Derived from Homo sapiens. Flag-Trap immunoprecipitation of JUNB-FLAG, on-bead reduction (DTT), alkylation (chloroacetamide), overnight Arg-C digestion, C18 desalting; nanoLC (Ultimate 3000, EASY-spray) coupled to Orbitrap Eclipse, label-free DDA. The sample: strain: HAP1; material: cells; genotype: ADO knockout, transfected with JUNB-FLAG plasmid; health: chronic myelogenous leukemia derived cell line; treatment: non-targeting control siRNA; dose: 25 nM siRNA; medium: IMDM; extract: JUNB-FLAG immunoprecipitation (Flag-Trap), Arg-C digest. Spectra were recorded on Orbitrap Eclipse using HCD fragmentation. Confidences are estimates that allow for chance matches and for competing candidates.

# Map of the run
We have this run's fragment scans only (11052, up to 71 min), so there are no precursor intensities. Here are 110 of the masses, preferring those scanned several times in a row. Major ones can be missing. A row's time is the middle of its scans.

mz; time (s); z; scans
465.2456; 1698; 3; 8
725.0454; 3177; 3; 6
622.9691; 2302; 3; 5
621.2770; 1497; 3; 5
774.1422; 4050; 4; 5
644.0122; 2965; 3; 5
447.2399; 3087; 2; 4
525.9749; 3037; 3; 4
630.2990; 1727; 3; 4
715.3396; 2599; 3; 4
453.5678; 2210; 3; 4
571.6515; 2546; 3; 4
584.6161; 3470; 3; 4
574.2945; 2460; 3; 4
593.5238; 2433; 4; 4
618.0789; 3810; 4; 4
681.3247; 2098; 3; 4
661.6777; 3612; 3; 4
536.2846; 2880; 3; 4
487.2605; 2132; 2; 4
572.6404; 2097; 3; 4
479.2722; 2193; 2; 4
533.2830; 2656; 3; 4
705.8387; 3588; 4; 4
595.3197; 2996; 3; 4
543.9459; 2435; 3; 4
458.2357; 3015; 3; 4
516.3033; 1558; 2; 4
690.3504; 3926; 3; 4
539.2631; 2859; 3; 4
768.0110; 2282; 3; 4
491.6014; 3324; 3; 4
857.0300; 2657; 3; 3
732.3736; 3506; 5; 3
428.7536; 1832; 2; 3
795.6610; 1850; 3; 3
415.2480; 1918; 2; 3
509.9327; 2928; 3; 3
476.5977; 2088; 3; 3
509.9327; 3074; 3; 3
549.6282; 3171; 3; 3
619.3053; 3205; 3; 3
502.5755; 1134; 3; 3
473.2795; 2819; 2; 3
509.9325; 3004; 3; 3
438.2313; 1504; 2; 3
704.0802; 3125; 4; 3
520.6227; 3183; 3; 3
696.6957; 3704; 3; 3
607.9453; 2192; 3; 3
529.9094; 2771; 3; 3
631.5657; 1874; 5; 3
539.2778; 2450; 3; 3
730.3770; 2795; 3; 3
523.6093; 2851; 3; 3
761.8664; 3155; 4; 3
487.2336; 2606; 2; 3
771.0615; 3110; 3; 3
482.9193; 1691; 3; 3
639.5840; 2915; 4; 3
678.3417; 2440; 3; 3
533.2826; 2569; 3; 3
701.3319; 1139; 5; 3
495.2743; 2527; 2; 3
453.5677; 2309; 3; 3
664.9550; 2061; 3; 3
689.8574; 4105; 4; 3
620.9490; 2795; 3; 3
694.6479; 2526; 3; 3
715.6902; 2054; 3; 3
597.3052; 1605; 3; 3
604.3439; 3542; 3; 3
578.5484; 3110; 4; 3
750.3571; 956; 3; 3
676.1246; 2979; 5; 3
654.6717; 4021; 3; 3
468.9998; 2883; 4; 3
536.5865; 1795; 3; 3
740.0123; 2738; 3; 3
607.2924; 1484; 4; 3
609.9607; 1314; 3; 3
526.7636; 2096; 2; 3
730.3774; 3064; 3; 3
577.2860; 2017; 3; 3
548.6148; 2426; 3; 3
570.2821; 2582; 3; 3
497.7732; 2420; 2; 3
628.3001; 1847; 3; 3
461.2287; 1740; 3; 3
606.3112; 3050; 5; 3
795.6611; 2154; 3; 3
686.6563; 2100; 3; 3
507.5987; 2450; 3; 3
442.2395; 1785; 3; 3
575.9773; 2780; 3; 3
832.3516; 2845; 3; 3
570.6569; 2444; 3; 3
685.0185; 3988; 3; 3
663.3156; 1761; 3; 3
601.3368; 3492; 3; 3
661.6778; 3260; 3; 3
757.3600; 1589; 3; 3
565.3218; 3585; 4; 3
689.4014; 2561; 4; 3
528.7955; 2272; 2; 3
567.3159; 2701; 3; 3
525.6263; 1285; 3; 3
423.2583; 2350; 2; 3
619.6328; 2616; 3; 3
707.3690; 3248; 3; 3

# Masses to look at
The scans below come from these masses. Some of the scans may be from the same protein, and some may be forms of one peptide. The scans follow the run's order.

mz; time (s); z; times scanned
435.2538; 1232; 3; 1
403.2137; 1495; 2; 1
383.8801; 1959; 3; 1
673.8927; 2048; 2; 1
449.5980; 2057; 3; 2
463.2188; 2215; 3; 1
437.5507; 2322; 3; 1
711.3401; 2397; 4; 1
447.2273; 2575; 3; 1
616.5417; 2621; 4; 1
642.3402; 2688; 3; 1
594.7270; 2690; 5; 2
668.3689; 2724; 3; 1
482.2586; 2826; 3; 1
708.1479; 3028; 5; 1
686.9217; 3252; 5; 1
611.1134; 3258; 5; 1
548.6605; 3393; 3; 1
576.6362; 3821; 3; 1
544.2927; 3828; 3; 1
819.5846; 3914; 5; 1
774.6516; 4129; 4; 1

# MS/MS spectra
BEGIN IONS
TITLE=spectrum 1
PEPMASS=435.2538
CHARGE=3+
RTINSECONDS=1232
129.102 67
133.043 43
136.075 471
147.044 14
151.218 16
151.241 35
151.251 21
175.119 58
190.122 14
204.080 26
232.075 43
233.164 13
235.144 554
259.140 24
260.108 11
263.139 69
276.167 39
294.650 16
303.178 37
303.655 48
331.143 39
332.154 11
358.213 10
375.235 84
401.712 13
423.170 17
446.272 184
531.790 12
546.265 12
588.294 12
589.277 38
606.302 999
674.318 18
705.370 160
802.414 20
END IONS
Interpreted peaks:
mz,ion
175.12,y1
303.18,y2
802.41,y6
674.32,y5
401.71,y6 2+
546.27,y4
531.79,y8 2+
Possible identities: {"LKFLKQQDQR": 0.90}
From: Apoptosis-stimulating of p53 protein 2 (TP53BP2, Q13625)
Probably mixed in: YVC[Carbamidomethyl]AVTR (2+), giving b2 263.14, y2 276.17, y3 375.24, b3 423.17, y4 446.27, y5 606.30, y6 705.37

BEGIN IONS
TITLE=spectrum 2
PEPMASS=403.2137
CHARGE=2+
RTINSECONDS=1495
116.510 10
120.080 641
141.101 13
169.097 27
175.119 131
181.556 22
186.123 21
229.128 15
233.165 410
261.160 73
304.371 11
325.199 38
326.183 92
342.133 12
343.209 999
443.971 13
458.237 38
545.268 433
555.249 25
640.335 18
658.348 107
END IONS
Interpreted peaks:
mz,ion
343.21,y3
120.08,immonium F
545.27,y5
233.17,a2
175.12,y1
658.35,y6
326.18,y3-NH3
261.16,b2
458.24,y4
325.20,y3-H2O
169.10,int PA
640.34,y6-H2O
229.13,y2-NH3
141.10,int PA-CO
Possible identities: {"FLSDPAR": 0.99}
From: tRNA N(3)-cytidine methyltransferase METTL2B (METTL2B, Q6P1Q9)

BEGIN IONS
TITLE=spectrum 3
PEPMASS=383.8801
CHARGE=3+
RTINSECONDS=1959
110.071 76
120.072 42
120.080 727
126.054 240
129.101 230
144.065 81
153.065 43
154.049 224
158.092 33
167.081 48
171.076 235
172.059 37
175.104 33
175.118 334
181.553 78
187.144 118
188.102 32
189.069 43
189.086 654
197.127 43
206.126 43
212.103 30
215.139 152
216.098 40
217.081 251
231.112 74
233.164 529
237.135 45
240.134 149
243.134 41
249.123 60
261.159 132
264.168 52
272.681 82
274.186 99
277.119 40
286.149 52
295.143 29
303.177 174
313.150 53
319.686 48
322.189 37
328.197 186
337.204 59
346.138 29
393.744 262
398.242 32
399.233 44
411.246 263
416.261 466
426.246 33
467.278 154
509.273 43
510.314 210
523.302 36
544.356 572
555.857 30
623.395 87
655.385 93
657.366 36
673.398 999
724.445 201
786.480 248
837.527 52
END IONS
Interpreted peaks:
mz,ion
673.40,y5
120.08,immonium F
189.09,a2
544.36,y4
233.16,int FL-CO
416.26,y3
175.12,y1
393.74,y6 2+
217.08,b2
786.48,y6
328.20,y5-H2O 2+
303.18,y2
467.28,y7 2+
215.14,int LE-CO
261.16,int FL
655.39,y5-H2O
272.68,y4 2+
249.12,int EF-CO
337.20,y5 2+
264.17,y4-NH3 2+
286.15,y2-NH3
399.23,y3-NH3
243.13,int LE
277.12,int EF
158.09,y1-NH3
346.14,b3-H2O
Possible identities: {"SEFLEKLQR": 0.99}
From: E3 ubiquitin-protein ligase HECTD1 (HECTD1, Q9ULT8)

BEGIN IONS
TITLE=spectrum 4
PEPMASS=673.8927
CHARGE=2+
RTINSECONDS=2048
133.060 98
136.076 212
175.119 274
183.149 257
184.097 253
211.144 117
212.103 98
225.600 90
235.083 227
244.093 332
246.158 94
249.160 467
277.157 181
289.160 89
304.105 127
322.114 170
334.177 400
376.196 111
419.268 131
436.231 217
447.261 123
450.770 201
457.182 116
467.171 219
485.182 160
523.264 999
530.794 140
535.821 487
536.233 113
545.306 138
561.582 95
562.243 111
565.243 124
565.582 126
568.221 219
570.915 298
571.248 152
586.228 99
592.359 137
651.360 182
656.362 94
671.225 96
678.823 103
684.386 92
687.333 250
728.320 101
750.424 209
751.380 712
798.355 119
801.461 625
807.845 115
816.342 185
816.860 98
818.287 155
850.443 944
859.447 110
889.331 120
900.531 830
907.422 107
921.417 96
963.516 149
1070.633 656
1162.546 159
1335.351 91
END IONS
Interpreted peaks:
mz,ion
900.53,y8
1070.63,y10
801.46,y7
535.82,y10 2+
249.16,a2
334.18,b3
175.12,y1
136.08,immonium Y
450.77,y8 2+
277.16,b2
545.31,y5
592.36,y11 2+
419.27,a4
447.26,b4
Possible identities: {"YIGIVKQAGLER": 0.99}
From: Heterogeneous nuclear ribonucleoprotein F (HNRNPF, P52597)

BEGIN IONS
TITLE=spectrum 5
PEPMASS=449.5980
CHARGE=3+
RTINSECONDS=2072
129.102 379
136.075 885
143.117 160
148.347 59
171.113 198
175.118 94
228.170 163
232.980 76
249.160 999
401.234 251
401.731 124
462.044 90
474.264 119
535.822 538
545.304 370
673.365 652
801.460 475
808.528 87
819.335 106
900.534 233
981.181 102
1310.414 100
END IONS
Same neutral mass as scan 4, in a different charge state and at about the same time. Recurring here: scan 4's y1, y5, y7, y8 and y10 2+.
Interpreted peaks:
mz,ion
249.16,a2
136.08,immonium Y
673.37,y6
535.82,y10 2+
801.46,y7
545.30,y5
401.23,y7 2+
900.53,y8
171.11,int IG
228.17,int VK
143.12,int IG-CO
474.26,y4
175.12,y1
Possible identities: {"YIGIVKQAGLER": 0.99}
From: Heterogeneous nuclear ribonucleoprotein F (HNRNPF, P52597)

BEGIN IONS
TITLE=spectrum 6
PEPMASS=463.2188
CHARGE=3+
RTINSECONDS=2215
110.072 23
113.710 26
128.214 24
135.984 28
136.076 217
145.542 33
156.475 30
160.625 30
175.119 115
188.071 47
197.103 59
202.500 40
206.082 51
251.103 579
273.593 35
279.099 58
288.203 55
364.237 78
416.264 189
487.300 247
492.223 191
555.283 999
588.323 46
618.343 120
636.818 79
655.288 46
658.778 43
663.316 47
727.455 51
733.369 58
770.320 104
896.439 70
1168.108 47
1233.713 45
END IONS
Interpreted peaks:
mz,ion
555.28,y9 2+
251.10,a2
487.30,y4
136.08,immonium Y
492.22,b4
416.26,y3
618.34,y5
175.12,y1
770.32,b6
636.82,y10 2+
896.44,y7
733.37,y6
279.10,b2
288.20,y2
655.29,b5
Possible identities: {"DYGRYDMAQLR": 0.99}
From: tRNA N(3)-cytidine methyltransferase METTL2B (METTL2B, Q6P1Q9) (or a close relative)

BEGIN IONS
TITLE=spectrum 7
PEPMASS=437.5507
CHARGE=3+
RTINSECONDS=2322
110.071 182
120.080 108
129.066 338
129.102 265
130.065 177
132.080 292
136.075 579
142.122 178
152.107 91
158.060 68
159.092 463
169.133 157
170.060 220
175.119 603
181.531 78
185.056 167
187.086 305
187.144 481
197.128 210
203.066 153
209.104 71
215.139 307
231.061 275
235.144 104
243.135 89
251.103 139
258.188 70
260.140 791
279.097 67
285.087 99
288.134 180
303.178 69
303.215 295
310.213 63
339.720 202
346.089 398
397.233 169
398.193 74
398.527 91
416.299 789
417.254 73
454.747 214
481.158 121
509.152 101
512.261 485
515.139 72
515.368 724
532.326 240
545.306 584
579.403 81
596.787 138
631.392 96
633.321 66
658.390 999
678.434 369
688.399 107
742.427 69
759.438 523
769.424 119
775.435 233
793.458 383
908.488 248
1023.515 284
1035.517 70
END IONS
Interpreted peaks:
mz,ion
260.14,a2
416.30,y3
515.37,y4
175.12,y1
136.08,immonium Y
512.26,y8 2+
159.09,immonium W
346.09,int DDD
793.46,y6
678.43,y5
303.22,y2
1023.52,y8
231.06,int DD
908.49,y7
454.75,y7 2+
339.72,y5 2+
288.13,b2
397.23,y6 2+
203.07,int DD-CO
251.10,int DY-CO
596.79,y9-NH3 2+
509.15,int DDDY
258.19,y4 2+
279.10,int DY
Possible identities: {"TWDDDYVLKR": 0.99}
From: E3 ubiquitin-protein ligase HECTD1 (HECTD1, Q9ULT8)

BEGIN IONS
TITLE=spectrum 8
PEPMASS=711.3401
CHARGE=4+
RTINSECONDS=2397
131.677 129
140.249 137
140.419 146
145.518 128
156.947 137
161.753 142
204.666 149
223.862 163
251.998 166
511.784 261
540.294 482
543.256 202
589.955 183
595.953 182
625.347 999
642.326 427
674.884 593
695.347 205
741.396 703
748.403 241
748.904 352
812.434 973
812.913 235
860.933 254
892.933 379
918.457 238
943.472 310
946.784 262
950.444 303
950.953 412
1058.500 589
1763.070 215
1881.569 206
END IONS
Interpreted peaks:
mz,ion
625.35,y12 2+
812.43,b8
741.40,b7
674.88,y13 2+
1058.50,b10
540.29,y10 2+
642.33,b6
950.95,y17 2+ isotope
892.93,y16 2+
748.90,y14 2+ isotope
943.47,b9
950.44,y17 2+
511.78,y9 2+
860.93,y16-CH4SO 2+
748.40,y14 2+
918.46,y17-CH4SO 2+
812.91,y15 2+
695.35,precursor-CH4SO 4+
543.26,b5
Possible identities: {"[Acetyl]-AGSREVVAMDC[Carbamidomethyl]EM[Oxidation]VGLGPHRESGLAR": 0.90}
From: Interferon-stimulated gene 20 kDa protein (ISG20, Q96AZ6)

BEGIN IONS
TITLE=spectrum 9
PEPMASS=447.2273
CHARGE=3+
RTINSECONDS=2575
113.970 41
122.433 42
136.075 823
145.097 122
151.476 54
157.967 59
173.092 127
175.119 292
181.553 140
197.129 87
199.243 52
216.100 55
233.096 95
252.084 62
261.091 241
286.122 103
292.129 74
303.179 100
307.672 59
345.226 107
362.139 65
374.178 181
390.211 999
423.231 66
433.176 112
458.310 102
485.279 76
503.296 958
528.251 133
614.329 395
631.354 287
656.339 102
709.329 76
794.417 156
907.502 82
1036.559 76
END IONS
Interpreted peaks:
mz,ion
390.21,y3
503.30,y4
136.08,immonium Y
614.33,y5-NH3
175.12,y1
631.35,y5
261.09,int ME
374.18,int MEL
794.42,y6
528.25,b5-H2O
173.09,b2
145.10,a2
433.18,b4
286.12,b3-H2O
303.18,y2
233.10,int TM
907.50,y7
709.33,b6
292.13,int YQ
362.14,int TME
216.10,int SQ
Possible identities: {"ATMELYQISQR": 0.99}
From: Interferon-stimulated gene 20 kDa protein (ISG20, Q96AZ6)

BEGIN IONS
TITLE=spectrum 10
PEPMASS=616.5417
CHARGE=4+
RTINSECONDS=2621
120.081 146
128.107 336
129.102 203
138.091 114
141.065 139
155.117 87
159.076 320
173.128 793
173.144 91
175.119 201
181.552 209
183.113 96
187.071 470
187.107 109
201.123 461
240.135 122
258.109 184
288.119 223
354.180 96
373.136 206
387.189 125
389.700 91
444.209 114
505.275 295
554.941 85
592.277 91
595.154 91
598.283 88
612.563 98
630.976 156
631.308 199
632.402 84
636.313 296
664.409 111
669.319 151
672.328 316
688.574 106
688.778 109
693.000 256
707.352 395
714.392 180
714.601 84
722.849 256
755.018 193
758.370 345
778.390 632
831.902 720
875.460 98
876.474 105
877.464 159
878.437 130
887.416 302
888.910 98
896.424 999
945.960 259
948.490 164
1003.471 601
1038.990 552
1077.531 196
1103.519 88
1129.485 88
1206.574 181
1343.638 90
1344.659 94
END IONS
Interpreted peaks:
mz,ion
896.42,y16 2+
173.13,a2
831.90,y15 2+
778.39,y7
1003.47,y18 2+
1038.99,y19 2+
187.07,int GE
201.12,b2
707.35,y6
758.37,y14 2+
159.08,int TG
672.33,b7
887.42,y16-H2O 2+
636.31,y5
505.28,y4
945.96,y17 2+
722.85,y13 2+
693.00,y19 3+
288.12,int TGE
373.14,int GEAD
175.12,y1
631.31,y17 3+ isotope
1077.53,y10
755.02,y21 3+
258.11,int GEA
1206.57,y11
948.49,y9
877.46,y8
630.98,y17 3+
669.32,y18 3+
120.08,immonium F
141.07,int TG-H2O
387.19,b4
240.14,b3-H2O
354.18,y6 2+
183.11,b2-H2O
389.70,y7 2+
1343.64,y12
1103.52,y20 2+
554.94,y15 3+
Possible identities: {"VTGEADVEFATHEEAVAAMSKDR": 0.99}
From: Heterogeneous nuclear ribonucleoprotein F (HNRNPF, P52597)

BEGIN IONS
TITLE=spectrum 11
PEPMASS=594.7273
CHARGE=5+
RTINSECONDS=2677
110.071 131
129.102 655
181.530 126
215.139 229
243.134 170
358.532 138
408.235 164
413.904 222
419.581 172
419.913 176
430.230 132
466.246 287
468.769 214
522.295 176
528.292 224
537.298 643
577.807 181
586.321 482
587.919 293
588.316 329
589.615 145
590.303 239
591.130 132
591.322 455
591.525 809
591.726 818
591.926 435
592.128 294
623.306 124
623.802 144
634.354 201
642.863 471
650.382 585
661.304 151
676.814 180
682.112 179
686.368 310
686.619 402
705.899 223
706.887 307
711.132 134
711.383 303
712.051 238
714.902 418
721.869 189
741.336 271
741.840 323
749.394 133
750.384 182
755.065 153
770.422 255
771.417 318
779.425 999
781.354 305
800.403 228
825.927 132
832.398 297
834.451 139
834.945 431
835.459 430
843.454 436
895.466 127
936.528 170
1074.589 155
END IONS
Interpreted peaks: none made
Possible identities: unidentified

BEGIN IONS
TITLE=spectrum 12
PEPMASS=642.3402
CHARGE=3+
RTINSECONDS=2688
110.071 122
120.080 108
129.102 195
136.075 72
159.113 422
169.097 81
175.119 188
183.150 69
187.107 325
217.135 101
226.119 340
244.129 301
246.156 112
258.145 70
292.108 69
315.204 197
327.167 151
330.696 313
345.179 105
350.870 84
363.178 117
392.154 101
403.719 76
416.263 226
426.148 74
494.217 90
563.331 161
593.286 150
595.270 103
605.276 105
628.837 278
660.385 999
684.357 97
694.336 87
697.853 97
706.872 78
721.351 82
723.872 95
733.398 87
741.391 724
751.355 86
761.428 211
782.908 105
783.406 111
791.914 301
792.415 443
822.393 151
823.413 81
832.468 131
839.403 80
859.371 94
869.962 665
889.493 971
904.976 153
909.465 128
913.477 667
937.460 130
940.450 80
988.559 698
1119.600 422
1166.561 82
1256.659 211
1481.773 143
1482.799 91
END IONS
Interpreted peaks:
mz,ion
660.39,y6
889.49,y9
741.39,y14 2+
988.56,y10
913.48,y18 2+
869.96,y17 2+
792.42,y15 2+ isotope
1119.60,y11
159.11,a2
226.12,b3-H2O
187.11,b2
330.70,y6 2+
244.13,b3
791.91,y15 2+
628.84,y12 2+
416.26,y4
1256.66,y12
761.43,y7
175.12,y1
563.33,y5
327.17,int TPQ
593.29,int PQHMV
1481.77,y14
832.47,y8
937.46,b9
909.47,a9
110.07,immonium H
363.18,int PQH
246.16,y2
783.41,y15-NH3 2+
120.08,immonium F
345.18,int SGVT
782.91,y15-H2O 2+
684.36,y13-NH3 2+
494.22,int PQHM
169.10,b2-H2O
258.15,int GVT
Possible identities: {"VSGVTPQHMVGATPFAVAR": 0.99}
From: Interferon-stimulated gene 20 kDa protein (ISG20, Q96AZ6)

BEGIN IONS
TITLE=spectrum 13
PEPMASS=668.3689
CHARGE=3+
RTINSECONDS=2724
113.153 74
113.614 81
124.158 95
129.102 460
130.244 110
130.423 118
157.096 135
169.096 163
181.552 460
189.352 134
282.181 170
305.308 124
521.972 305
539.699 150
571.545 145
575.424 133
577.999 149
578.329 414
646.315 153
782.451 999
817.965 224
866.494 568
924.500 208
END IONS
Interpreted peaks:
mz,ion
782.45,y14 2+
866.49,y16 2+
129.10,a2
817.97,y15 2+
282.18,int APL
169.10,int PA
578.00,y16 3+
157.10,b2
Possible identities: {"GVDPAPLAKHGLTEELLSR": 0.60}
From: E3 ubiquitin-protein ligase HECTD1 (HECTD1, Q9ULT8), if the peptide is right

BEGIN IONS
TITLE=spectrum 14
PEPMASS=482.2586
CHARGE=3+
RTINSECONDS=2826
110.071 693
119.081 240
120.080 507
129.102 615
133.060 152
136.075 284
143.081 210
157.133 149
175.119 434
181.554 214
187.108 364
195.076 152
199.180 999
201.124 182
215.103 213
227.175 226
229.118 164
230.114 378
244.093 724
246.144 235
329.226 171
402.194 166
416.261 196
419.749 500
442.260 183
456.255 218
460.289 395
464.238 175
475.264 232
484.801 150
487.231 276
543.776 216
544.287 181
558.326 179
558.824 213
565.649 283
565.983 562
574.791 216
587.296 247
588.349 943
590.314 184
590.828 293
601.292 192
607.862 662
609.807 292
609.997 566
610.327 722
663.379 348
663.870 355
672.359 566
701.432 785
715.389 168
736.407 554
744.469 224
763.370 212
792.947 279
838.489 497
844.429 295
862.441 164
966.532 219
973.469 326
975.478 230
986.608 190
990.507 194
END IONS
Interpreted peaks:
mz,ion
199.18,a2
110.07,immonium H
120.08,immonium F
844.43,y7
609.81,y11 2+
587.30,y5
246.14,y2
975.48,y8
227.18,b2
601.29,y11-NH3 2+
715.39,y6
229.12,y2-NH3
133.06,y1
Possible identities: {"LLAATMEKGFHLN": 0.99}
From: E3 ubiquitin-protein ligase HECTD1 (HECTD1, Q9ULT8)
Probably mixed in: VDQLKYDVQHLQTALR (4+), giving y1 175.12, b2 215.10, y4 460.29, y5 588.35, y6 701.43, y7 838.49

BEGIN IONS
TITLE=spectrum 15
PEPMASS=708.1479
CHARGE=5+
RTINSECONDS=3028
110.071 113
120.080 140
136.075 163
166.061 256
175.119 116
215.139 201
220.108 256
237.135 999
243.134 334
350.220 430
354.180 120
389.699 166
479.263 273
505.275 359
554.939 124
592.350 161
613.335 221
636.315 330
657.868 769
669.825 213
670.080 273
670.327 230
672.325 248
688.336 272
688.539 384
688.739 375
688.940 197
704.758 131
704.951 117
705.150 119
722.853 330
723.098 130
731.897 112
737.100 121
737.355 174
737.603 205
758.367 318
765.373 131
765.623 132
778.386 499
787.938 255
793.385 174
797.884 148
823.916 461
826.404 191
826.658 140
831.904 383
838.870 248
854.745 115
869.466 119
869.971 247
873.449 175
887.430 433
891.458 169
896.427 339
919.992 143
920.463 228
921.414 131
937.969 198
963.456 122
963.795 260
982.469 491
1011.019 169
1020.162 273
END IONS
Relative to scan 10, this peptide measures about 1073.57 Da heavier. Recurring here: that scan's y6 2+, y7, y7 2+, y13 2+, y14 2+, y15 2+, y15 3+ and y16 2+.
Interpreted peaks:
mz,ion
237.14,b2
778.39,y7
982.47,y28 3+
823.92,b16 2+
887.43,b25 3+
350.22,b3
688.54,y32 5+ isotope
831.90,y15 2+
688.74,y32 5+ 2nd isotope
505.28,y4
896.43,y16 2+
243.13,int IE
636.32,y5
722.85,y13 2+
758.37,y14 2+
479.26,b4
1020.16,y29 3+
688.34,y32 5+
963.80,y27 3+ isotope
672.33,y12 2+
215.14,int IE-CO
937.97,b18 2+
688.94,y32 5+ 3rd isotope
873.45,b17 2+
389.70,y7 2+
592.35,b5
120.08,immonium F
554.94,y15 3+
963.46,y27 3+
354.18,y6 2+
175.12,y1
110.07,immonium H
Possible identities: {"VHIEIGPDGRVTGEADVEFATHEEAVAAMSKDR": 0.99}
From: Heterogeneous nuclear ribonucleoprotein F (HNRNPF, P52597)

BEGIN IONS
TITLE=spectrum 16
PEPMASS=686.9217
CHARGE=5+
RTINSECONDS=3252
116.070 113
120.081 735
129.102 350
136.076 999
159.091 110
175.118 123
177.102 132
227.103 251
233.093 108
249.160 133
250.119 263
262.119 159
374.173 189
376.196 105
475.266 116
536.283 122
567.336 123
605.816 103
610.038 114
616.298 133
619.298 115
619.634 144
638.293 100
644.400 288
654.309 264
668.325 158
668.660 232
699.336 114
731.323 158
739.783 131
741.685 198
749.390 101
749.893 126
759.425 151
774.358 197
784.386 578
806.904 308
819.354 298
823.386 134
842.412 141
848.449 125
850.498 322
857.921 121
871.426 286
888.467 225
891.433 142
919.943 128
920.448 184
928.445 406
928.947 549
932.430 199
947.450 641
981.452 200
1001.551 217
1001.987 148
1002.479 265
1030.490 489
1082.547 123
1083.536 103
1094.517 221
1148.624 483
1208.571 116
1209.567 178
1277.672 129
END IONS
Interpreted peaks:
mz,ion
136.08,immonium Y
120.08,immonium F
947.45,b9
784.39,b8
928.95,y14 2+ isotope
1030.49,y16 2+
928.45,y14 2+
806.90,y12 2+
871.43,y13 2+
668.66,y15 3+ isotope
1094.52,b10
741.69,y17 3+
920.45,y14-NH3 2+ isotope
262.12,int FN
668.33,y15 3+
1001.99,y15 2+
619.63,y14 3+ isotope
919.94,y14-NH3 2+
749.89,y11 2+ isotope
848.45,y6
175.12,y1
1082.55,y8
1208.57,b11
619.30,y14 3+
159.09,immonium W
605.82,y9 2+
749.39,y11 2+
Possible identities: {"KPGADLSDYFNYGFNEDTWKAYC[Carbamidomethyl]EKQKR": 0.99}
From: Pre-mRNA 3'-end-processing factor FIP1 (FIP1L1, Q6UN15)

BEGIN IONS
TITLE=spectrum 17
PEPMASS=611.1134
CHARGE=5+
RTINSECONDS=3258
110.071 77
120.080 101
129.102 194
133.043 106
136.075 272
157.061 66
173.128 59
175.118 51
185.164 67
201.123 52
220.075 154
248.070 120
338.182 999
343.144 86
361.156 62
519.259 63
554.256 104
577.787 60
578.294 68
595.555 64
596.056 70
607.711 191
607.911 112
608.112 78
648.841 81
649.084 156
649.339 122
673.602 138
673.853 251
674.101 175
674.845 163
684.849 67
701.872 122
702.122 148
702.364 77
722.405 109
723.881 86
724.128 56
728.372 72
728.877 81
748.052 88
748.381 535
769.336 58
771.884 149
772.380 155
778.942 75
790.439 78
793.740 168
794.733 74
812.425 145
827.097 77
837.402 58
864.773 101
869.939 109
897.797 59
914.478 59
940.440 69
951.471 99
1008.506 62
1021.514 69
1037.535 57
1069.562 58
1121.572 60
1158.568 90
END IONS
Interpreted peaks:
mz,ion
338.18,y2
748.38,y12 2+
136.08,immonium Y
607.71,precursor-NH3 5+
793.74,y20 3+
674.85,y11 2+
220.08,a2
812.43,y13 2+
248.07,b2
607.91,precursor-NH3 5+ isotope
869.94,y14 2+
133.04,a1
554.26,y4
120.08,immonium F
864.77,y22 3+
951.47,y15 2+
748.05,y19 3+
343.14,b3-H2O
608.11,precursor-NH3 5+ 2nd isotope
110.07,immonium H
519.26,b10 2+
361.16,b3
1121.57,y19 2+
173.13,int SL-CO
897.80,y23 3+
201.12,int SL
175.12,y1
Possible identities: {"C[Carbamidomethyl]SLVNVHGAVLYDKFIRPEGEITDYR": 0.99}
From: Interferon-stimulated gene 20 kDa protein (ISG20, Q96AZ6)

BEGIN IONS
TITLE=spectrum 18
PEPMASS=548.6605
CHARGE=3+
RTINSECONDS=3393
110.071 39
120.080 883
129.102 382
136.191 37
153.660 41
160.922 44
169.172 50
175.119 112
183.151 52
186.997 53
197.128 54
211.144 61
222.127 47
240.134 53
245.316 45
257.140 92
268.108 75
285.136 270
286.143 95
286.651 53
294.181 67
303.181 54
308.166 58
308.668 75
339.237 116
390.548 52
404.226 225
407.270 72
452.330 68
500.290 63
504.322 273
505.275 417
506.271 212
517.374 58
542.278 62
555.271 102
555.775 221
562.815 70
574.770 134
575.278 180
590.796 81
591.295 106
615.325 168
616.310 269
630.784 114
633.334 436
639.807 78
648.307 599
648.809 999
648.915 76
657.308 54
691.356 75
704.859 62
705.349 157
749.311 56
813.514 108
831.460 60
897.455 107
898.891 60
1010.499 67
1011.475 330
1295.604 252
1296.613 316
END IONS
Interpreted peaks:
mz,ion
120.08,b2-H2O 2+
505.28,b8-H2O 2+
504.32,y4
813.51,y7
407.27,y3
294.18,y2
831.46,b6
240.13,b2-NH3
Possible identities: {"KQPKYWPVIPLKF": 0.90}
From: Gem-associated protein 8 (GEMIN8, Q9NWZ8)

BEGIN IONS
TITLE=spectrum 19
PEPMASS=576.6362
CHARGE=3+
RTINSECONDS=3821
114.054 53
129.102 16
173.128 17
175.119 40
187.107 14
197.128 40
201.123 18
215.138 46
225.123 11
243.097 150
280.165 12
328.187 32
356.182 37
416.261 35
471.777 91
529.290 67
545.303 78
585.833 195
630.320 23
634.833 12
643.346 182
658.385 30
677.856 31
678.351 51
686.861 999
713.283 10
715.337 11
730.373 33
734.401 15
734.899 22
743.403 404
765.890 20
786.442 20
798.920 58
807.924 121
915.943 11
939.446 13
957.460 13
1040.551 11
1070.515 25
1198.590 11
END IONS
Interpreted peaks:
mz,ion
686.86,y11 2+
743.40,y12 2+
585.83,y9 2+
643.35,y10 2+
243.10,b2
807.92,y13 2+
471.78,y7 2+
545.30,y4
529.29,y8 2+
798.92,y13-H2O 2+
114.05,b1
678.35,y11-NH3 2+
175.12,y1
356.18,b3
416.26,y3
328.19,a3
677.86,y11-H2O 2+
658.39,y5
1070.52,b9
734.90,y12-H2O 2+ isotope
786.44,y6
201.12,int IS
173.13,int IS-CO
734.40,y12-H2O 2+
634.83,y10-NH3 2+
1040.55,y8-NH3
Possible identities: {"[Acetyl]-AEISDLDRQIEQLR": 0.99}
From: Serine/threonine-protein phosphatase 4 catalytic subunit (PPP4C, P60510)

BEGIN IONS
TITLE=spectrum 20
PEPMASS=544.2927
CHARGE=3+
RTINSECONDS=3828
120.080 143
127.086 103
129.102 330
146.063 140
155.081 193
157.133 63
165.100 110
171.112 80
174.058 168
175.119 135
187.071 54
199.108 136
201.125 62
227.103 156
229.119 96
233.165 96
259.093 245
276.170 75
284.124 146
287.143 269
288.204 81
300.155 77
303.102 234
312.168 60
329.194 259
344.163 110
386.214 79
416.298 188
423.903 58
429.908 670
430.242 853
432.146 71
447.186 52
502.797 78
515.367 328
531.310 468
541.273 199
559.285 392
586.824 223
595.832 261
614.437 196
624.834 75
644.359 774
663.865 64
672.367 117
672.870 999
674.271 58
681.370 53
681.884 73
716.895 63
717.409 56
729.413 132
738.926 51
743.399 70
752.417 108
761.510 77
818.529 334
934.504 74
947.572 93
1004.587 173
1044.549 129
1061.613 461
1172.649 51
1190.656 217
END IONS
Interpreted peaks:
mz,ion
672.87,y13 2+
430.24,y12 3+ isotope
644.36,y12 2+
429.91,y12 3+
531.31,y10 2+
1061.61,y10
818.53,y7
515.37,y4
287.14,b2
595.83,y11 2+
586.82,y11-H2O 2+
1190.66,y11
614.44,y5
155.08,int GP
416.30,y3
1004.59,y9
174.06,b1
227.10,int PE
284.12,int GPE
120.08,immonium F
146.06,a1
199.11,int PE-CO
175.12,y1
729.41,y14 2+
344.16,b3
127.09,int GP-CO
947.57,y8
288.20,y2
171.11,int LG
502.80,y9 2+
761.51,y6
663.87,y13-H2O 2+
187.07,int EG
1172.65,y11-H2O
Possible identities: {"[Acetyl]-MLGPEGGEGFVVKLR": 0.99}
From: Heterogeneous nuclear ribonucleoprotein F (HNRNPF, P52597)

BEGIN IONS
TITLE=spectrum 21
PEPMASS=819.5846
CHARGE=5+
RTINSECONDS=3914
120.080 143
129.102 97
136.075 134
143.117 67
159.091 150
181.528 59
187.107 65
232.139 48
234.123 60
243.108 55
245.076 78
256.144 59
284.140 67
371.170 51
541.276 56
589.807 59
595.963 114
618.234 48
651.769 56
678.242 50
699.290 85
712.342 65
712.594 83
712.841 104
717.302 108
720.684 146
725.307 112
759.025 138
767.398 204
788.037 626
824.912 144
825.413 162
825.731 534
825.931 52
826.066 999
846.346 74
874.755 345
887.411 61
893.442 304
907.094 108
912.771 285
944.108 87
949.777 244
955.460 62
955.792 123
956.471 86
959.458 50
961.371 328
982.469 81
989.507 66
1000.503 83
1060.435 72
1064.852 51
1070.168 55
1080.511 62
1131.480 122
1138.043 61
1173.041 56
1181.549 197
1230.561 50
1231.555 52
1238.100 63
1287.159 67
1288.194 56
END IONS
Interpreted peaks:
mz,ion
826.07,y22 3+ isotope
788.04,y21 3+
825.73,y22 3+
874.76,y23 3+
893.44,y16 2+
912.77,y24 3+
767.40,y14 2+
1181.55,y21 2+
825.41,y15 2+ isotope
159.09,immonium W
720.68,y19 3+
824.91,y15 2+
120.08,immonium F
759.03,y20 3+
136.08,immonium Y
955.79,y25 3+ isotope
1131.48,b10
595.96,y16 3+
717.30,int PWSC[Carbamidomethyl]SV
1000.50,y18 2+
245.08,int ED
284.14,int PW
143.12,a2
187.11,int SV
1238.10,y22 2+
1080.51,y19 2+
955.46,y25 3+
1138.04,y20 2+
887.41,b8
589.81,y9 2+
256.14,int PW-CO
1173.04,y21-NH3 2+
541.28,b5
243.11,int QN
1231.56,b11 isotope
371.17,int PWS
1230.56,b11
232.14,y2
618.23,int PWSC[Carbamidomethyl]S
Possible identities: {"GLPWSC[Carbamidomethyl]SVEDVQNFLSDC[Carbamidomethyl]TIHDGAAGVHFIYTREGR": 0.90}
From: Heterogeneous nuclear ribonucleoprotein F (HNRNPF, P52597)

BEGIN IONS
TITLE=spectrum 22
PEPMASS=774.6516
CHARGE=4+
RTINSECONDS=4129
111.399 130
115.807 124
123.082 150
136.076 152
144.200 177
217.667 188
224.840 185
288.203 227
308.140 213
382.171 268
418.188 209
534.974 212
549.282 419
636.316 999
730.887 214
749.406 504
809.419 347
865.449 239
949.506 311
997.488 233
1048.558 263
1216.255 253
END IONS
Interpreted peaks:
mz,ion
636.32,y5
749.41,y6
549.28,y4
949.51,y8
418.19,b5
Possible identities: {"STTGAPSTTADSKLSNQVSTIVSLLSTLC[Carbamidomethyl]R": 0.60}
From: E3 ubiquitin-protein ligase HECTD1 (HECTD1, Q9ULT8), if the peptide is right

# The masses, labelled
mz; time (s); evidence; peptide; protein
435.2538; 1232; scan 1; LKFLKQQDQR; TP53BP2
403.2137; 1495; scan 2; FLSDPAR; METTL2B
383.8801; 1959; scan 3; SEFLEKLQR; HECTD1
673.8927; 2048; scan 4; YIGIVKQAGLER; HNRNPF
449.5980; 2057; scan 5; YIGIVKQAGLER; HNRNPF
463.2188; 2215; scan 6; DYGRYDMAQLR; METTL2B (or a close relative)
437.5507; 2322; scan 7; TWDDDYVLKR; HECTD1
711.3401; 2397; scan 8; [Acetyl]-AGSREVVAMDC[Carbamidomethyl]EM[Oxidation]VGLGPHRESGLAR; ISG20
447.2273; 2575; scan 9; ATMELYQISQR; ISG20
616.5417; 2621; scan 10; VTGEADVEFATHEEAVAAMSKDR; HNRNPF
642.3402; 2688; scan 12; VSGVTPQHMVGATPFAVAR; ISG20
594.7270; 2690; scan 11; no label; -
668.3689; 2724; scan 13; GVDPAPLAKHGLTEELLSR (uncertain); HECTD1, if the peptide is right
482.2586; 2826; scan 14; LLAATMEKGFHLN; HECTD1
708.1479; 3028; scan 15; VHIEIGPDGRVTGEADVEFATHEEAVAAMSKDR; HNRNPF
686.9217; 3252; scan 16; KPGADLSDYFNYGFNEDTWKAYC[Carbamidomethyl]EKQKR; FIP1L1
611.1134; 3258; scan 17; C[Carbamidomethyl]SLVNVHGAVLYDKFIRPEGEITDYR; ISG20
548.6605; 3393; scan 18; KQPKYWPVIPLKF; GEMIN8
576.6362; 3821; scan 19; [Acetyl]-AEISDLDRQIEQLR; PPP4C
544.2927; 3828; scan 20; [Acetyl]-MLGPEGGEGFVVKLR; HNRNPF
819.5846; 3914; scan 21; GLPWSC[Carbamidomethyl]SVEDVQNFLSDC[Carbamidomethyl]TIHDGAAGVHFIYTREGR; HNRNPF
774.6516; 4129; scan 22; STTGAPSTTADSKLSNQVSTIVSLLSTLC[Carbamidomethyl]R (uncertain); HECTD1, if the peptide is right

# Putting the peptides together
- Scans 2 and 6: 2 peptides of tRNA N(3)-cytidine methyltransferase METTL2B (METTL2B, Q6P1Q9). These scans cover residues 24-30 and 292-302 of its 378 residues. 1 of the peptides could also come from a close relative.
- Scans 3, 7 and 14: 3 peptides of E3 ubiquitin-protein ligase HECTD1 (HECTD1, Q9ULT8). These scans cover residues 722-730, 1760-1769 and 2598-2610 of its 2610 residues. Scans 13 and 22 may belong here too.
- Scans 4, 5, 10, 15, 20 and 21: 5 peptides of Heterogeneous nuclear ribonucleoprotein F (HNRNPF, P52597). These scans cover residues 2-52, 219-230 and 317-349 of its 415 residues.
- Scans 8, 9, 12 and 17: 4 peptides of Interferon-stimulated gene 20 kDa protein (ISG20, Q96AZ6). These scans cover residues 2-53, 56-74 and 157-167 of its 181 residues.